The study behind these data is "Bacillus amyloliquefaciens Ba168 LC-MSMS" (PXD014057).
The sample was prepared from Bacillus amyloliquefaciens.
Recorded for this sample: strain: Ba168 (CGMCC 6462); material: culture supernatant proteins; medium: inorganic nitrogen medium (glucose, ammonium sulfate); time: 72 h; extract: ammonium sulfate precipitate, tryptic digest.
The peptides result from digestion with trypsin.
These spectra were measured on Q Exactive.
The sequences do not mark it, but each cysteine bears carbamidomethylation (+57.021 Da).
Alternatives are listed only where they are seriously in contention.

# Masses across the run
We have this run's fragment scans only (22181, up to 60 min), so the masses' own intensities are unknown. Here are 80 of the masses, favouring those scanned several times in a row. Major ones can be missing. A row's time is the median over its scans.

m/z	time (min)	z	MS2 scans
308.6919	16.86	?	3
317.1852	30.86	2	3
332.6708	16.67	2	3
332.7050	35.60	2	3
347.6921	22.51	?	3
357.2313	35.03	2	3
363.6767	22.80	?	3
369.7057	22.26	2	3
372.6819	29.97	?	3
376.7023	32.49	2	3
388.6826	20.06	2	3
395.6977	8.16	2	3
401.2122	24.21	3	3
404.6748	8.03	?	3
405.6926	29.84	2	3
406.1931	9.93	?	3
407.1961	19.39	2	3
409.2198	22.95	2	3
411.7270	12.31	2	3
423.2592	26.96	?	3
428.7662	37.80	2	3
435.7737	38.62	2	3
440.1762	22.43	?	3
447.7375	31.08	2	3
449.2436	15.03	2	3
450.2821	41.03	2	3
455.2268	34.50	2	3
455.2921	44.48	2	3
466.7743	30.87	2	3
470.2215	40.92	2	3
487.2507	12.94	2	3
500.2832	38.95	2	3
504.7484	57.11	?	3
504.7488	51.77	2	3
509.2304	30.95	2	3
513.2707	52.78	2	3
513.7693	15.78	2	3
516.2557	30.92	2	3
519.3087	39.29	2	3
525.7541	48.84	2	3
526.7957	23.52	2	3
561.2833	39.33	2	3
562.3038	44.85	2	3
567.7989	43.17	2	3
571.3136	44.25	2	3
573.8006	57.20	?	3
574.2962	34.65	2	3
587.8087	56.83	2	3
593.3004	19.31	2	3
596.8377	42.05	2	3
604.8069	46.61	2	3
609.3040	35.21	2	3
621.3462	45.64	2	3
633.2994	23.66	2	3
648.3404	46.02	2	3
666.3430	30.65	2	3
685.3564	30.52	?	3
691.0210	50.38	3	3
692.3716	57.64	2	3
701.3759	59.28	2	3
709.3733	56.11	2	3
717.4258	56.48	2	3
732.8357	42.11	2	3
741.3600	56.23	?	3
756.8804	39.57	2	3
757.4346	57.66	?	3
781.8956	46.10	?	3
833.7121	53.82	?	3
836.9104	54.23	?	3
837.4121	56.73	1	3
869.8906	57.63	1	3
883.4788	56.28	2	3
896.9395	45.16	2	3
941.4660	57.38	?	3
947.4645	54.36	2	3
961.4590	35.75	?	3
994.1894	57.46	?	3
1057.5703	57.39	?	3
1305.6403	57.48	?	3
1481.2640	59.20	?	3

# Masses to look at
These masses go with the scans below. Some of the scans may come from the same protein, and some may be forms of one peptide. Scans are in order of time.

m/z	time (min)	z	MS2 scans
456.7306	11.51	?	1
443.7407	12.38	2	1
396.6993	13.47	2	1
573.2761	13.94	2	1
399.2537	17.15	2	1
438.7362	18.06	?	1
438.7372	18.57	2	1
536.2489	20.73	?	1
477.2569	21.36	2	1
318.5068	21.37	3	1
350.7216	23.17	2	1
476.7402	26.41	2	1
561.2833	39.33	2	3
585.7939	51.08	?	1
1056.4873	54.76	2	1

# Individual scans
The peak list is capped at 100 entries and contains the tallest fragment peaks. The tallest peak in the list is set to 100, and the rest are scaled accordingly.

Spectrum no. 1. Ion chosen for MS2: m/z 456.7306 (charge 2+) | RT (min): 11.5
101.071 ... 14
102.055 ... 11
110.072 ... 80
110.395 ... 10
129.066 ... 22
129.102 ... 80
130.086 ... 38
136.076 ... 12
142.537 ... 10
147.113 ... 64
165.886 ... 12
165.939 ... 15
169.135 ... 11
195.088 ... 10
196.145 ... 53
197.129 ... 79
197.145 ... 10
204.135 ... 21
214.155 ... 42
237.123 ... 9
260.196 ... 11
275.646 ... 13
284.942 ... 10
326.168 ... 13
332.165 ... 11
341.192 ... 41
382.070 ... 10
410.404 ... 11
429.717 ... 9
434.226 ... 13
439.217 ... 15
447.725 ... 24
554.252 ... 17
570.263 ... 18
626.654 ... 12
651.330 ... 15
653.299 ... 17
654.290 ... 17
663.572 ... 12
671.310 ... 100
Assignments: [(147.11, "y1"), (204.14, "y2"), (341.19, "y3"), (570.26, "y5"), (671.31, "y6"), (129.10, "y1-H2O"), (130.09, "y1-NH3"), (653.30, "y6-H2O"), (654.29, "y6-NH3"), (326.17, "b3-NH3"), (554.25, "b5-H2O"), (101.07, "a1"), (214.16, "a2"), (447.73, "prec-H2O(2+)"), (195.09, "internal-HG"), (110.07, "imm. H")]
Call: QITNDHGK
Assignment confidence: high
Protein: serine-type D-Ala-D-Ala carboxypeptidase (BKP66_13005, A0AAP7N5K7)

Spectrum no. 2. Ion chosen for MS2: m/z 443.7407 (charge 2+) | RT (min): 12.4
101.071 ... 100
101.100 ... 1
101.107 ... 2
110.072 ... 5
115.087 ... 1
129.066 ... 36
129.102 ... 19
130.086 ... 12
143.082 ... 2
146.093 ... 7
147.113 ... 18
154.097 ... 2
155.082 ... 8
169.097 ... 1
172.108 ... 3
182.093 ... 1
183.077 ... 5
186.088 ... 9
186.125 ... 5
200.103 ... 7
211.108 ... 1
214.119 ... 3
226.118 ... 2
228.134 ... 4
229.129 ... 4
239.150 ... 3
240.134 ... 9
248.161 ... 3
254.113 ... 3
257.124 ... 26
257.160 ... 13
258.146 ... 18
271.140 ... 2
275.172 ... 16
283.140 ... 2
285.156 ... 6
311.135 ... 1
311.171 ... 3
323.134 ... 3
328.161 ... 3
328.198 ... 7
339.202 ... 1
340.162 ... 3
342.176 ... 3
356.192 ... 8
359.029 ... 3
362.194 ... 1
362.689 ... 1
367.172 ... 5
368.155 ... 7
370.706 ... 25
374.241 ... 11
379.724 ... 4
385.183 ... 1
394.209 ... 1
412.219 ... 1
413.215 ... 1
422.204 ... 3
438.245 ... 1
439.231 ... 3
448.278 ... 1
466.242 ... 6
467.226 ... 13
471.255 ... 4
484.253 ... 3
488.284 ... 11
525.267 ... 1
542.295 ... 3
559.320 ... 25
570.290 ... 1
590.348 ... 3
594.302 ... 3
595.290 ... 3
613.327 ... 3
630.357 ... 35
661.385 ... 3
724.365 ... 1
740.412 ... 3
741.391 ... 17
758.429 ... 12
Assignments: [(147.11, "y1"), (275.17, "y2"), (374.24, "y3"), (488.28, "y4"), (559.32, "y5"), (630.36, "y6"), (129.07, "b2"), (257.12, "b3"), (328.16, "b4"), (129.10, "y1-H2O"), (130.09, "y1-NH3"), (257.16, "y2-H2O"), (258.15, "y2-NH3"), (471.26, "y4-NH3"), (542.30, "y5-NH3"), (613.33, "y6-NH3"), (741.39, "y7-NH3"), (311.14, "b4-NH3"), (594.30, "b7-H2O"), (595.29, "b7-NH3"), (101.07, "a2"), (229.13, "a3"), (115.09, "internal-AA-CO"), (143.08, "internal-AA"), (172.11, "internal-AQ-CO"), (186.09, "internal-AN"), (186.13, "internal-NV-CO"), (200.10, "internal-AQ"), (214.12, "internal-NV"), (228.13, "internal-VQ"), (271.14, "internal-AQA"), (285.16, "internal-ANV"), (342.18, "internal-NVQ"), (356.19, "internal-AANV"), (385.18, "internal-QAAN"), (413.22, "internal-ANVQ"), (101.11, "imm. K")]
Call: GAQAANVQK
Assignment confidence: high
Protein: Cold shock protein CspC (cspC, A0A9Q3QHP0)

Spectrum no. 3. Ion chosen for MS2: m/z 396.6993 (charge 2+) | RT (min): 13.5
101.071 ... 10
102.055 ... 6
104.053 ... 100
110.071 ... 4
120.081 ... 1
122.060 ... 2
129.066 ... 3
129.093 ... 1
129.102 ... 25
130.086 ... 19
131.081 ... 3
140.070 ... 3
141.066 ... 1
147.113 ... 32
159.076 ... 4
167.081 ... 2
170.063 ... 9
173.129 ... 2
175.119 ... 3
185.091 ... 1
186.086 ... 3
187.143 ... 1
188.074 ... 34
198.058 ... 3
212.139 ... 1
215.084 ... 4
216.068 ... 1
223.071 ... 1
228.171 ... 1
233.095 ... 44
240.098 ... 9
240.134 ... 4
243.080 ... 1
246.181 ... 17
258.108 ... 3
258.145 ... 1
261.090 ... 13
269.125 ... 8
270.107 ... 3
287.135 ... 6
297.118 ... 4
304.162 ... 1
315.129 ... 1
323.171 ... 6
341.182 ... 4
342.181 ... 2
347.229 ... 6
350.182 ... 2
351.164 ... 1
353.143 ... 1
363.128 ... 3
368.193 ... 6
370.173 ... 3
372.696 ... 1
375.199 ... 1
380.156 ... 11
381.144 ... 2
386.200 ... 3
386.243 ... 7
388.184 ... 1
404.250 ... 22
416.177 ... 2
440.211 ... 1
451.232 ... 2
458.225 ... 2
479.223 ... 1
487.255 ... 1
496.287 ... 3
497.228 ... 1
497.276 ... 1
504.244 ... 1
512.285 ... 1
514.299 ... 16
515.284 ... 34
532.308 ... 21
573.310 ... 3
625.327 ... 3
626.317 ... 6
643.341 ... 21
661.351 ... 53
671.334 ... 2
Assignments: [(147.11, "y1"), (246.18, "y2"), (347.23, "y3"), (404.25, "y4"), (532.31, "y5"), (661.35, "y6"), (261.09, "b2"), (129.10, "y1-H2O"), (130.09, "y1-NH3"), (228.17, "y2-H2O"), (386.24, "y4-H2O"), (514.30, "y5-H2O"), (515.28, "y5-NH3"), (258.15, "y5-NH3(2+)"), (643.34, "y6-H2O"), (243.08, "b2-H2O"), (233.10, "a2"), (388.18, "prec-NH3(2+)"), (131.08, "internal-GT-CO"), (141.07, "internal-GT-H2O"), (159.08, "internal-GT"), (186.09, "internal-QG"), (240.10, "internal-EQ-H2O"), (258.11, "internal-EQ"), (269.13, "internal-QGT-H2O"), (287.14, "internal-QGT"), (297.12, "internal-EQG-H2O"), (315.13, "internal-EQG"), (386.20, "internal-QGTV"), (416.18, "internal-EQGT"), (101.07, "imm. Q"), (102.06, "imm. E"), (104.05, "imm. M")]
Call: MEQGTVK
Assignment confidence: high
Protein: Cold shock protein CspC (cspC, A0A9Q3QHP0)

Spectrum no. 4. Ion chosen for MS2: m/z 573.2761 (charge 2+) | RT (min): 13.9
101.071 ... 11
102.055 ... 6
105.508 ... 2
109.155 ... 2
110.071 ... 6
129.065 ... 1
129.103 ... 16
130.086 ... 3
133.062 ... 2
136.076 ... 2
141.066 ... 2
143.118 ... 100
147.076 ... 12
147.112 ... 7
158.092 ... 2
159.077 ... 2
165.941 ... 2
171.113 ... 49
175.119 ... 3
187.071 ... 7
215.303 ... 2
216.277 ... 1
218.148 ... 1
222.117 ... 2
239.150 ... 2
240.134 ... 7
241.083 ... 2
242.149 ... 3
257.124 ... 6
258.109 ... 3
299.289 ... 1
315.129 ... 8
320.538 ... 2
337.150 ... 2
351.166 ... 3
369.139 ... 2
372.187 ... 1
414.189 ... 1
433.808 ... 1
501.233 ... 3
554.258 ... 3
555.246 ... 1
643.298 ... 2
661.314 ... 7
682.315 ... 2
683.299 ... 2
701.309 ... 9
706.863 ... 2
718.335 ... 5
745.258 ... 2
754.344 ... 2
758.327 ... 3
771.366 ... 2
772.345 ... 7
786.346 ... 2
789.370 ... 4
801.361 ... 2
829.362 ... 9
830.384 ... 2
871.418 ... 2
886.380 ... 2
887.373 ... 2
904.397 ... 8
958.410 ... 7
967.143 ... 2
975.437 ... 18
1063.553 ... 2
Assignments: [(147.08, "y2"), (661.31, "y6"), (789.37, "y7"), (904.40, "y8"), (975.44, "y9"), (171.11, "b2"), (242.15, "b3"), (871.42, "b8"), (129.07, "y2-H2O"), (257.12, "y3-H2O"), (258.11, "y3-NH3"), (643.30, "y6-H2O"), (771.37, "y7-H2O"), (772.35, "y7-NH3"), (886.38, "y8-H2O"), (887.37, "y8-NH3"), (958.41, "y9-NH3"), (143.12, "a2"), (159.08, "internal-AD-CO"), (187.07, "internal-AD"), (315.13, "internal-ADQ"), (372.19, "internal-DQK"), (501.23, "internal-DQKE"), (101.07, "imm. Q"), (102.06, "imm. E")]
Call: AVADQKEEQGA
Assignment confidence: high
Protein: Large ribosomal subunit protein uL10 (rplJ, A0AAP7N498)

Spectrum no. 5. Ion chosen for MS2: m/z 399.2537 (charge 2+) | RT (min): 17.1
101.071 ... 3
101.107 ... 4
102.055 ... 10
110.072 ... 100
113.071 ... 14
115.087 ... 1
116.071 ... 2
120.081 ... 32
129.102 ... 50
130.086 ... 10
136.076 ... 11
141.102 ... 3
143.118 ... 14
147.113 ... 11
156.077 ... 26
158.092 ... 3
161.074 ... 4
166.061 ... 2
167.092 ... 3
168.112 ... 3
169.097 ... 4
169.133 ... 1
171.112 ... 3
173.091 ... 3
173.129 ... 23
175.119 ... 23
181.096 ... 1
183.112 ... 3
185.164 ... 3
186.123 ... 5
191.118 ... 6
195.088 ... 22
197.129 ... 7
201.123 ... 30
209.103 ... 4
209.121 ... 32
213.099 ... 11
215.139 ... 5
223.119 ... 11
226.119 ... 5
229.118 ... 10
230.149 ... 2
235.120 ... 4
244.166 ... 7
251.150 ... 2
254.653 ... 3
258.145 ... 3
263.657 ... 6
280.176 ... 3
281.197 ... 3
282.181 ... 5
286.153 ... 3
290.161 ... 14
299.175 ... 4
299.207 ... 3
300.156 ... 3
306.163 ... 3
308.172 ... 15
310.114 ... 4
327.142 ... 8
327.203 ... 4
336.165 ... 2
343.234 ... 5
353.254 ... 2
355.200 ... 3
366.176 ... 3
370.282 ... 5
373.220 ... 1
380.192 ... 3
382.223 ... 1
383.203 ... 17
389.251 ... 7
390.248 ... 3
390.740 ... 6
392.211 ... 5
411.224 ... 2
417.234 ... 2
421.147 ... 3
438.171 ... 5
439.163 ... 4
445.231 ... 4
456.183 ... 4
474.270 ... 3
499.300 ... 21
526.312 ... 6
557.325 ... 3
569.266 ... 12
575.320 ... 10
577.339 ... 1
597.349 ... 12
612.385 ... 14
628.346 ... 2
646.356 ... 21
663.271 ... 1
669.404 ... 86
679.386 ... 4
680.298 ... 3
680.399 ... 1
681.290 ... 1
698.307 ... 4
Assignments: [(175.12, "y1"), (499.30, "y4"), (612.39, "y5"), (669.40, "y6"), (186.12, "b2"), (299.21, "b3"), (158.09, "y1-NH3"), (286.15, "y2-NH3"), (382.22, "y3-H2O"), (383.20, "y3-NH3"), (168.11, "b2-H2O"), (169.10, "b2-NH3"), (281.20, "b3-H2O"), (282.18, "b3-NH3"), (101.11, "a1"), (390.25, "prec-H2O(2+)"), (390.74, "prec-NH3(2+)"), (101.07, "imm. Q")]
Call: KGIVPQR
Assignment confidence: high
Protein: YpbS family protein (PV946_00955, A0AAP3YBY1)

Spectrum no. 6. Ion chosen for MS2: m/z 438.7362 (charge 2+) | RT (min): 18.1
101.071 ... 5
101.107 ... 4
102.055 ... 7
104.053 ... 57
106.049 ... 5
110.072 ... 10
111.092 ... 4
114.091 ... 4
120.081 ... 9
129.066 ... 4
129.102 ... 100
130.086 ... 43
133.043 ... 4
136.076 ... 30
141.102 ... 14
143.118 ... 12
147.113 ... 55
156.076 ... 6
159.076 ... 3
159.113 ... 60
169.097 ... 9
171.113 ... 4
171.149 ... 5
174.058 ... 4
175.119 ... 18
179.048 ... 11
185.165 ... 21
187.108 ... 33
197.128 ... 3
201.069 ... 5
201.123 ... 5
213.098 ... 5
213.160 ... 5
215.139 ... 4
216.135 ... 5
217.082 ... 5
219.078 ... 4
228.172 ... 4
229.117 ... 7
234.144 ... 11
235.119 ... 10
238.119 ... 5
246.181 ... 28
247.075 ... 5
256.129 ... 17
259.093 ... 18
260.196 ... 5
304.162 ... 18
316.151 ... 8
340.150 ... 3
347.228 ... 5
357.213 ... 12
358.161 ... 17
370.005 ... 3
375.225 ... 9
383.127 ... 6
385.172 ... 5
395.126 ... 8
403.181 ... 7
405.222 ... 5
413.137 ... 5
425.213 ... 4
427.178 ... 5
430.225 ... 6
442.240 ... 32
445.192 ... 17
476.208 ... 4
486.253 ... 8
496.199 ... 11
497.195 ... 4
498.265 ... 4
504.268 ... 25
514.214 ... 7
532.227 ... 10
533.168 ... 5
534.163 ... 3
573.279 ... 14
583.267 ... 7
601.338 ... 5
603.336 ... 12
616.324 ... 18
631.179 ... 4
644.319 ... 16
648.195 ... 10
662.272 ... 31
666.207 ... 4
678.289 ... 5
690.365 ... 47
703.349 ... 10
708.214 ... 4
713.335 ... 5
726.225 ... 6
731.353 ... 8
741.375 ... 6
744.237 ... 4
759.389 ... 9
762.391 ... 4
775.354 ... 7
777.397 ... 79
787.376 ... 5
Assignments: [(147.11, "y1"), (246.18, "y2"), (375.23, "y3"), (504.27, "y4"), (603.34, "y5"), (690.37, "y6"), (777.40, "y7"), (187.11, "b2"), (129.10, "y1-H2O"), (130.09, "y1-NH3"), (228.17, "y2-H2O"), (357.21, "y3-H2O"), (486.25, "y4-H2O"), (759.39, "y7-H2O"), (169.10, "b2-H2O"), (256.13, "b3-H2O"), (159.11, "a2"), (430.23, "prec-NH3(2+)"), (316.15, "internal-SVE"), (340.15, "internal-VEE-H2O"), (358.16, "internal-VEE"), (403.18, "internal-SSVE"), (445.19, "internal-SVEE"), (101.11, "imm. K"), (102.06, "imm. E")]
Call: VSSVEEVK
Assignment confidence: high
Protein: Large ribosomal subunit protein uL10 (rplJ, A0AAP7N498)

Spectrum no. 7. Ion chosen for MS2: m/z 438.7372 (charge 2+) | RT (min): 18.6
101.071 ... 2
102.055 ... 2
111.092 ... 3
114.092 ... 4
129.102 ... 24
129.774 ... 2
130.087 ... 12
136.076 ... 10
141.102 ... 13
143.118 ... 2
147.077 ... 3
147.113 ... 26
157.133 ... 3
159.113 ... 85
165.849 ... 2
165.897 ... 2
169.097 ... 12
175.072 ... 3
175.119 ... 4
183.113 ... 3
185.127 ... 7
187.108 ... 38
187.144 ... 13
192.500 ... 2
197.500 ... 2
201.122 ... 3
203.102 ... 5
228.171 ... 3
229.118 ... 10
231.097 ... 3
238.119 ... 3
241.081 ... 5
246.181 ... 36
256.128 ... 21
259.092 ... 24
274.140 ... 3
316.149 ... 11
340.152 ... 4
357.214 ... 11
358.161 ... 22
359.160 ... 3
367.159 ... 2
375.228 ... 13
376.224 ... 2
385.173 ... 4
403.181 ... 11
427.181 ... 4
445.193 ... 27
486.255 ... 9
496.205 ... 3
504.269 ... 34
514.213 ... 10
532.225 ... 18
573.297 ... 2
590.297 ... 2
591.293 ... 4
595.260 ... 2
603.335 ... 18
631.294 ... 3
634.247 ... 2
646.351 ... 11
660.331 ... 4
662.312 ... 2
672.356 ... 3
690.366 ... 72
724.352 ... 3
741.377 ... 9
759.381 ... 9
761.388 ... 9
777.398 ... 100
Same precursor as scan 6. Shared peaks include scan 6's b2, y1, y2, y3, y4, y5, y6 and y7.
Assignments: [(147.11, "y1"), (246.18, "y2"), (375.23, "y3"), (504.27, "y4"), (603.34, "y5"), (690.37, "y6"), (777.40, "y7"), (187.11, "b2"), (274.14, "b3"), (631.29, "b6"), (129.10, "y1-H2O"), (130.09, "y1-NH3"), (228.17, "y2-H2O"), (357.21, "y3-H2O"), (486.26, "y4-H2O"), (672.36, "y6-H2O"), (759.38, "y7-H2O"), (169.10, "b2-H2O"), (256.13, "b3-H2O"), (159.11, "a2"), (147.08, "internal-SS-CO"), (175.07, "internal-SS"), (201.12, "internal-VE-CO"), (229.12, "internal-VE"), (231.10, "internal-EE-CO"), (241.08, "internal-EE-H2O"), (259.09, "internal-EE"), (316.15, "internal-SVE"), (340.15, "internal-VEE-H2O"), (358.16, "internal-VEE"), (403.18, "internal-SSVE"), (445.19, "internal-SVEE"), (102.06, "imm. E")]
Call: VSSVEEVK
Assignment confidence: high
Protein: Large ribosomal subunit protein uL10 (rplJ, A0AAP7N498)

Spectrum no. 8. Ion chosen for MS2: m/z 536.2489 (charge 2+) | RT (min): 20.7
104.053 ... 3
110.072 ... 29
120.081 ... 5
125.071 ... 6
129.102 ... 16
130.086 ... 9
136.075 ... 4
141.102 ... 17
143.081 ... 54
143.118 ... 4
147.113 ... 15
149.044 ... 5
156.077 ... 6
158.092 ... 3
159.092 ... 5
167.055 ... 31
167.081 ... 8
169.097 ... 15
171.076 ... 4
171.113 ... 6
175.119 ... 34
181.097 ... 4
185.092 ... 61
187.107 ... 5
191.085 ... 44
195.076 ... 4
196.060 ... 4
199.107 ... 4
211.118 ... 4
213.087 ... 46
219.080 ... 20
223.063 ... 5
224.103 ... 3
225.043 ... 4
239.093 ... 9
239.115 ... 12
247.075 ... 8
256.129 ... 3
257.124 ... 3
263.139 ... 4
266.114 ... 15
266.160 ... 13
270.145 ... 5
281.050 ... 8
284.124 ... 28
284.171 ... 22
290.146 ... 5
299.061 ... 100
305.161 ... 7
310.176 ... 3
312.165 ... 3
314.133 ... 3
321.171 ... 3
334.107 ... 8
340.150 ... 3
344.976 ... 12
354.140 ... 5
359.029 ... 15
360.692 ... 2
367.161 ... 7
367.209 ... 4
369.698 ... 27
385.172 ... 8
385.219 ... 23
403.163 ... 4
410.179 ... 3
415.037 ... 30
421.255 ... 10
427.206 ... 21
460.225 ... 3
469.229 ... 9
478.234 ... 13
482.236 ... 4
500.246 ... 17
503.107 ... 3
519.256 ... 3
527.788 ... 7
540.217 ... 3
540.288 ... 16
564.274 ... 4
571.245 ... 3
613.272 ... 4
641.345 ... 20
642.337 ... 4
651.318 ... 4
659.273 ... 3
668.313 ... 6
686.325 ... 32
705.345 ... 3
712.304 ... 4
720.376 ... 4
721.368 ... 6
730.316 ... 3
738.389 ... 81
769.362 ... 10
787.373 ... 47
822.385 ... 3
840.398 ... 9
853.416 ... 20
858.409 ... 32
Assignments: [(175.12, "y1"), (290.15, "y2"), (427.21, "y3"), (540.29, "y4"), (321.17, "y5(2+)"), (738.39, "y6"), (369.70, "y6(2+)"), (853.42, "y7"), (219.08, "b2"), (334.11, "b3"), (158.09, "y1-NH3"), (410.18, "y3-NH3"), (312.17, "y5-H2O(2+)"), (720.38, "y6-H2O"), (721.37, "y6-NH3"), (360.69, "y6-H2O(2+)"), (191.09, "a2"), (314.13, "internal-DPT"), (564.27, "internal-PTLHD"), (104.05, "imm. M"), (110.07, "imm. H")]
Call: SMDPTLHDR
Assignment confidence: high
Protein: Signal peptidase I (lepB, A0AAP4DGQ0)
Further peaks fit a co-eluting peptide: DPATWDTHK/2 at m/z 535.75, with y1 147.11, b2 213.09, b3 284.12, y2 284.17, b4 385.17, y3 385.22, y4 500.25, y5 686.33, y6 787.37, y7 858.41

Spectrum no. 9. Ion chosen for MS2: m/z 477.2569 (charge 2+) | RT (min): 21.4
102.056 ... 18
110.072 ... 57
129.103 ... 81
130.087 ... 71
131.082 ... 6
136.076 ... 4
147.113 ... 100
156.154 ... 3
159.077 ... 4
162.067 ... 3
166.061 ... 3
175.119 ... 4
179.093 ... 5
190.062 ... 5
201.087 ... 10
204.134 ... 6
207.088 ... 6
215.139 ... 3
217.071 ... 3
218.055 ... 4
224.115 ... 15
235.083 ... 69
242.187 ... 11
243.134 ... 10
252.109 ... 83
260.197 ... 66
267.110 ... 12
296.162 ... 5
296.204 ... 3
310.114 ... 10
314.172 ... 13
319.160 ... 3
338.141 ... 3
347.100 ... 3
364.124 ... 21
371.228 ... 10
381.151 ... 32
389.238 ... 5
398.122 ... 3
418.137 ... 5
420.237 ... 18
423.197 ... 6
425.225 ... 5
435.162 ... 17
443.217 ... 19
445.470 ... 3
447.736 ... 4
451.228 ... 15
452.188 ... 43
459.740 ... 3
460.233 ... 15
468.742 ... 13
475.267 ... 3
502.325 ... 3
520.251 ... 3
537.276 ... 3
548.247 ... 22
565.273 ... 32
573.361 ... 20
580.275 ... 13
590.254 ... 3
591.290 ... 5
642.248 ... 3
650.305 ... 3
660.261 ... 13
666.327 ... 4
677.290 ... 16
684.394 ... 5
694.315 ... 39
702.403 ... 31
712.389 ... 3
Assignments: [(147.11, "y1"), (260.20, "y2"), (389.24, "y3"), (502.33, "y4"), (573.36, "y5"), (702.40, "y6"), (420.24, "y7(2+)"), (252.11, "b2"), (381.15, "b3"), (452.19, "b4"), (565.27, "b5"), (694.32, "b6"), (129.10, "y1-H2O"), (130.09, "y1-NH3"), (242.19, "y2-H2O"), (371.23, "y3-H2O"), (684.39, "y6-H2O"), (235.08, "b2-NH3"), (364.12, "b3-NH3"), (435.16, "b4-NH3"), (548.25, "b5-NH3"), (677.29, "b6-NH3"), (224.12, "a2"), (537.28, "a5"), (468.74, "prec-NH3(2+)"), (201.09, "internal-EA"), (215.14, "internal-LE-CO"), (243.13, "internal-LE"), (267.11, "internal-HE"), (296.16, "internal-EAL-H2O"), (314.17, "internal-EAL"), (443.22, "internal-EALE"), (451.23, "internal-HEAL"), (102.06, "imm. E"), (110.07, "imm. H")]
Call: NHEALEIK
Assignment confidence: high
Protein: Large ribosomal subunit protein uL10 (rplJ, A0AAP7N498)

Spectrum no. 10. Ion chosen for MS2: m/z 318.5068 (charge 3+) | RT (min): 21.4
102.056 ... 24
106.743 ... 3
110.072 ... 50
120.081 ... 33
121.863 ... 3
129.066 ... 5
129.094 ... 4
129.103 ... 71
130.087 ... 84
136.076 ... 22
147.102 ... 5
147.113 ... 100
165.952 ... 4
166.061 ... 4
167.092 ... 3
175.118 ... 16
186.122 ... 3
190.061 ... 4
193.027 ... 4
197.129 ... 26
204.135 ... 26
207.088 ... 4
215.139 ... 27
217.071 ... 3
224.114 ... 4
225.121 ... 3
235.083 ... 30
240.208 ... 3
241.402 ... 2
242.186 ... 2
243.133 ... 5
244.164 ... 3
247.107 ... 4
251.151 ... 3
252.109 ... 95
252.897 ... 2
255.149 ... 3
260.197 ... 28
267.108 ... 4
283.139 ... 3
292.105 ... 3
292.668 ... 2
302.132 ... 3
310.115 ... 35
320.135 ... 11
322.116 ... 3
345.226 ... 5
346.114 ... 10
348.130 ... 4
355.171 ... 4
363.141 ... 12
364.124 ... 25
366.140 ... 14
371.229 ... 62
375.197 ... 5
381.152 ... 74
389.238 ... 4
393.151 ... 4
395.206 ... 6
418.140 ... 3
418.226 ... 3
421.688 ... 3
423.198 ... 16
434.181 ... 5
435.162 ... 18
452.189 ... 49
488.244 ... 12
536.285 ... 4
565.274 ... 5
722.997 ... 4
The same neutral mass as scan 9, at another charge and at about the same time. The peaks in common include scan 9's b2, b3, b4, b5, y1, y2 and y3.
Assignments: [(147.11, "y1"), (260.20, "y2"), (389.24, "y3"), (252.11, "b2"), (381.15, "b3"), (452.19, "b4"), (565.27, "b5"), (283.14, "b5(2+)"), (129.10, "y1-H2O"), (130.09, "y1-NH3"), (242.19, "y2-H2O"), (371.23, "y3-H2O"), (235.08, "b2-NH3"), (363.14, "b3-H2O"), (364.12, "b3-NH3"), (434.18, "b4-H2O"), (435.16, "b4-NH3"), (224.11, "a2"), (215.14, "internal-LE-CO"), (243.13, "internal-LE"), (267.11, "internal-HE"), (102.06, "imm. E"), (110.07, "imm. H")]
Call: NHEALEIK
Assignment confidence: high
Protein: Large ribosomal subunit protein uL10 (rplJ, A0AAP7N498)

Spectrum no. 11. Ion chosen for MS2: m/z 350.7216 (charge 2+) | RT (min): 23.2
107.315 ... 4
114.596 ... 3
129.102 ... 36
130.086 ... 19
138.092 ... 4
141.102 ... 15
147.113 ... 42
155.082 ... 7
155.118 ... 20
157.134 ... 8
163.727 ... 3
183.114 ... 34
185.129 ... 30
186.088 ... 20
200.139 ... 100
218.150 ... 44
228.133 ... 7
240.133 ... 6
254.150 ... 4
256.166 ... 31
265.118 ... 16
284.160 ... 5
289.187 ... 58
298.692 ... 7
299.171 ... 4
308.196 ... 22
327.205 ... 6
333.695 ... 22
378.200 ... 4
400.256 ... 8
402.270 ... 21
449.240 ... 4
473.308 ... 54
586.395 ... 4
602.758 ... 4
Assignments: [(147.11, "y1"), (218.15, "y2"), (289.19, "y3"), (402.27, "y4"), (473.31, "y5"), (586.40, "y6"), (228.13, "b2"), (299.17, "b3"), (129.10, "y1-H2O"), (130.09, "y1-NH3"), (200.14, "a2"), (157.13, "internal-LA-CO"), (185.13, "internal-LA"), (256.17, "internal-ALA"), (327.21, "internal-ALAA")]
Call: NLALAAK
Assignment confidence: high
Protein: Large ribosomal subunit protein uL10 (rplJ, A0AAP7N498)

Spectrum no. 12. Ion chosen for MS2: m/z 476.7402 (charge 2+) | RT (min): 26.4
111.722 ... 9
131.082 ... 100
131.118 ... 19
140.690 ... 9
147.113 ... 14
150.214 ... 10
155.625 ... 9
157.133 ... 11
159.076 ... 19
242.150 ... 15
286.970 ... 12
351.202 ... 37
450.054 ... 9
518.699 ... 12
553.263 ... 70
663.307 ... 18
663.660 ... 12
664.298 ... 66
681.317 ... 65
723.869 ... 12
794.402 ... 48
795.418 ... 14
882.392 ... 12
Assignments: [(147.11, "y1"), (351.20, "y3"), (553.26, "y5"), (681.32, "y6"), (794.40, "y7"), (159.08, "b2"), (663.31, "y6-H2O"), (664.30, "y6-NH3"), (131.08, "a2"), (242.15, "internal-IQ")]
Call: SAIQSDGFK
Assignment confidence: high
Protein: Cold shock protein CspC (cspC, A0A9Q3QHP0)

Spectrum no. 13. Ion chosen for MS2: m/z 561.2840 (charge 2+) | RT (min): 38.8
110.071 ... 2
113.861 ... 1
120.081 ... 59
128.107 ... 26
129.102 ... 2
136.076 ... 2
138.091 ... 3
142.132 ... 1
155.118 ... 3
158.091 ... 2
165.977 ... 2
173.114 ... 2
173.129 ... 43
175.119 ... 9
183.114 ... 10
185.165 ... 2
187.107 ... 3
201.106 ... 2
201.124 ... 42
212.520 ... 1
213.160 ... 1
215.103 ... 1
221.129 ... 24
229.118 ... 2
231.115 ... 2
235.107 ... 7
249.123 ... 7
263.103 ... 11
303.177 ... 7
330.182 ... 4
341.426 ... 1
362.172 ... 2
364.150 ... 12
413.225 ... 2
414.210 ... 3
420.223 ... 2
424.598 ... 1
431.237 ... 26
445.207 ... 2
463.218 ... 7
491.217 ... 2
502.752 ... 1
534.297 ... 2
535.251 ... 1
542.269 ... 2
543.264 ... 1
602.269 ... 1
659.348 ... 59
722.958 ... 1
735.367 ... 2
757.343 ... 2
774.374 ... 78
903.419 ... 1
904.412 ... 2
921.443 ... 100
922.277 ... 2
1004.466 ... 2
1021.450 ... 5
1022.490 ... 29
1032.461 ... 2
Assignments: [(175.12, "y1"), (303.18, "y3"), (431.24, "y4"), (659.35, "y6"), (774.37, "y7"), (921.44, "y8"), (1022.49, "y9"), (201.12, "b2"), (463.22, "b4"), (158.09, "y1-NH3"), (413.23, "y4-H2O"), (414.21, "y4-NH3"), (542.27, "y5-H2O"), (757.34, "y7-NH3"), (904.41, "y8-NH3"), (183.11, "b2-H2O"), (445.21, "b4-H2O"), (173.13, "a2"), (187.11, "internal-DV-CO"), (215.10, "internal-DV"), (221.13, "internal-TF-CO"), (229.12, "internal-VE"), (231.12, "internal-TF-H2O"), (235.11, "internal-FD-CO"), (249.12, "internal-TF"), (263.10, "internal-FD"), (362.17, "internal-FDV"), (364.15, "internal-TFD"), (491.22, "internal-FDVE"), (120.08, "imm. F")]
Call: VTFDVEQGAR
Assignment confidence: high
Protein: Cold shock protein CspC (cspC, A0A9Q3QHP0)

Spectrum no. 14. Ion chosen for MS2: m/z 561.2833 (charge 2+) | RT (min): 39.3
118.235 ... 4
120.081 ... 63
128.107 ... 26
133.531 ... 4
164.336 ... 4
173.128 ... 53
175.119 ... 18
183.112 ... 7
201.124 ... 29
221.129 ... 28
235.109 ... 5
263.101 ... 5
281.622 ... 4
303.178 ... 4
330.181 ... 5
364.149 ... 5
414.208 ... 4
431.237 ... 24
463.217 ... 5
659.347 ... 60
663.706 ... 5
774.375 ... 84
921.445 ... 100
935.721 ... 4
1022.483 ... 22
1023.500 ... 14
Same precursor as scan 13. Shared peaks include that scan's b4, y1, y3, y4, y6, y7, y8 and y9.
Assignments: [(175.12, "y1"), (303.18, "y3"), (431.24, "y4"), (659.35, "y6"), (330.18, "y6(2+)"), (774.38, "y7"), (921.45, "y8"), (1022.48, "y9"), (201.12, "b2"), (463.22, "b4"), (414.21, "y4-NH3"), (183.11, "b2-H2O"), (173.13, "a2"), (235.11, "internal-FD-CO"), (263.10, "internal-FD"), (364.15, "internal-TFD"), (120.08, "imm. F")]
Call: VTFDVEQGAR
Assignment confidence: high
Protein: Cold shock protein CspC (cspC, A0A9Q3QHP0)

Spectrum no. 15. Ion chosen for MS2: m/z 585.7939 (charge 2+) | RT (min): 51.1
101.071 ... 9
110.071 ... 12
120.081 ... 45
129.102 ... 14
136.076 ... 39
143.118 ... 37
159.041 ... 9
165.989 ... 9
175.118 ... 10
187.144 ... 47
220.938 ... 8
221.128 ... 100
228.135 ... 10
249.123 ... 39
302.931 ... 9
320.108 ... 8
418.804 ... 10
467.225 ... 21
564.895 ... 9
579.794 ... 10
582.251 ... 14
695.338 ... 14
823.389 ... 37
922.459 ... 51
Assignments: [(175.12, "y1"), (467.23, "y3"), (582.25, "y4"), (695.34, "y5"), (823.39, "y6"), (922.46, "y7"), (249.12, "b2"), (221.13, "a2"), (228.14, "internal-VQ"), (101.07, "imm. Q"), (120.08, "imm. F"), (136.08, "imm. Y")]
Call: TFVQLDYER
Assignment confidence: high
Protein: YpbS family protein (PV946_00955, A0AAP3YBY1)

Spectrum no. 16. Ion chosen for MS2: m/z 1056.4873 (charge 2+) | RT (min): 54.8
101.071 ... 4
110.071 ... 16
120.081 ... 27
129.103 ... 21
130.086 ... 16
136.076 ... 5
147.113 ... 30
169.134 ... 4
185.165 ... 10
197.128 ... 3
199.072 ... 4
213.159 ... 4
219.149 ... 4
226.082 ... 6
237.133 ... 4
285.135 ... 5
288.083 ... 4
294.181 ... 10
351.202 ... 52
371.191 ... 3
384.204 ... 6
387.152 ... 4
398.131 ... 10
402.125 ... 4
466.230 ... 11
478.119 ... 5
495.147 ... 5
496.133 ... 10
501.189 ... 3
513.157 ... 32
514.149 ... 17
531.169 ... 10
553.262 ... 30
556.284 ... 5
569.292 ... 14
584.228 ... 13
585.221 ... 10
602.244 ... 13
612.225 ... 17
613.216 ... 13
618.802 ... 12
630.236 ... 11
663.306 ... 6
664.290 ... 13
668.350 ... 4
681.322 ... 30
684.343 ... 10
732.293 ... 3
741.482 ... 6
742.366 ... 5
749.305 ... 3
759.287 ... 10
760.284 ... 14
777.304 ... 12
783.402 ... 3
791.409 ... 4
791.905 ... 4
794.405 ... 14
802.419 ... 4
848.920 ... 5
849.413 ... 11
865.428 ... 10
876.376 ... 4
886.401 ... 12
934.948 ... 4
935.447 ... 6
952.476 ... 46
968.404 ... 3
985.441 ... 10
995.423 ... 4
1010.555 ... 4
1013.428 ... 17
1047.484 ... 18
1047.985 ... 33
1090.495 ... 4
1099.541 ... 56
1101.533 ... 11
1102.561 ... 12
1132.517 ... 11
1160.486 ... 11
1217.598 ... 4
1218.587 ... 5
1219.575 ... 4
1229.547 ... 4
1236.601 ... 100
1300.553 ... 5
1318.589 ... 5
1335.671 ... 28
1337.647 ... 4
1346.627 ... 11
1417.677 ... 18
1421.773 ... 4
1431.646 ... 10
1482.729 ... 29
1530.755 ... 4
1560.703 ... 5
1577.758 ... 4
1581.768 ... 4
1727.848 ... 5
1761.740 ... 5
Compared with scan 12, the neutral mass is about 1159.49 Da heavier. The peaks in common include scan 12's y1, y3, y5, y6 and y7. Shifted by that mass: that scan's b2 to 1318.59 (b12 here).
Assignments: [(147.11, "y1"), (294.18, "y2"), (351.20, "y3"), (466.23, "y4"), (553.26, "y5"), (681.32, "y6"), (794.41, "y7"), (865.43, "y8"), (952.48, "y9"), (1099.54, "y10"), (1236.60, "y11"), (618.80, "y11(2+)"), (1335.67, "y12"), (668.35, "y12(2+)"), (1482.73, "y13"), (791.41, "y14(2+)"), (848.92, "y15(2+)"), (934.95, "y17(2+)"), (531.17, "b5"), (630.24, "b6"), (777.30, "b7"), (876.38, "b8"), (1013.43, "b9"), (1160.49, "b10"), (1318.59, "b12"), (1431.65, "b13"), (1761.74, "b16"), (129.10, "y1-H2O"), (130.09, "y1-NH3"), (663.31, "y6-H2O"), (664.29, "y6-NH3"), (935.45, "y9-NH3"), (1218.59, "y11-H2O"), (1219.58, "y11-NH3"), (226.08, "b2-H2O"), (398.13, "b4-H2O"), (513.16, "b5-H2O"), (514.15, "b5-NH3"), (612.23, "b6-H2O"), (613.22, "b6-NH3"), (759.29, "b7-H2O"), (760.28, "b7-NH3"), (995.42, "b9-H2O"), (1300.55, "b12-H2O"), (602.24, "a6"), (749.31, "a7"), (985.44, "a9"), (1047.48, "prec-H2O(2+)"), (1047.99, "prec-NH3(2+)"), (237.13, "internal-VH"), (285.14, "internal-HF"), (288.08, "internal-GDD"), (384.20, "internal-FVH"), (387.15, "internal-GDDV"), (402.13, "internal-NGDD"), (101.07, "imm. Q"), (110.07, "imm. H"), (120.08, "imm. F"), (791.91, "y14(2+) isotope")]
Call: ENGDDVFVHFSAIQSDGFK
Assignment confidence: high
Protein: Cold shock protein CspC (cspC, A0A9Q3QHP0)

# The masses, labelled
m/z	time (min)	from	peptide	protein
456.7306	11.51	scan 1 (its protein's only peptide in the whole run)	QITNDHGK	serine-type D-Ala-D-Ala carboxypeptidase (A0AAP7N5K7) (rests on one peptide)
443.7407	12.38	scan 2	GAQAANVQK	cspC
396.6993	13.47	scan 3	MEQGTVK	cspC
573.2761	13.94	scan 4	AVADQKEEQGA	rplJ
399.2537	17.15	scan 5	KGIVPQR	YpbS family protein (A0AAP3YBY1)
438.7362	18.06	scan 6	VSSVEEVK	rplJ
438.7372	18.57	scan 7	VSSVEEVK	rplJ
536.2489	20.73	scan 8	SMDPTLHDR	lepB
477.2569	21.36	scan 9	NHEALEIK	rplJ
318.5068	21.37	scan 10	NHEALEIK	rplJ
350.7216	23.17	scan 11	NLALAAK	rplJ
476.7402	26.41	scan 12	SAIQSDGFK	cspC
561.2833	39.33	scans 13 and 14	VTFDVEQGAR	cspC
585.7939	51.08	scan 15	TFVQLDYER	YpbS family protein (A0AAP3YBY1)
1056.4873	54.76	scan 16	ENGDDVFVHFSAIQSDGFK	cspC

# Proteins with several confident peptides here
- Scans 2, 3, 12, 13, 14 and 16: 5 peptides of Cold shock protein CspC (cspC, A0A9Q3QHP0). These scans cover residues 1-7, 21-39 and 47-65 of its 67 residues.
- Scans 4, 6, 7, 9, 10 and 11: 4 peptides of Large ribosomal subunit protein uL10 (rplJ, A0AAP7N498). These scans cover residues 102-109, 117-124 and 149-166 of its 166 residues.
- Scans 5 and 15: 2 peptides of YpbS family protein (PV946_00955, A0AAP3YBY1). These scans cover residues 21-29 and 64-70 of its 85 residues.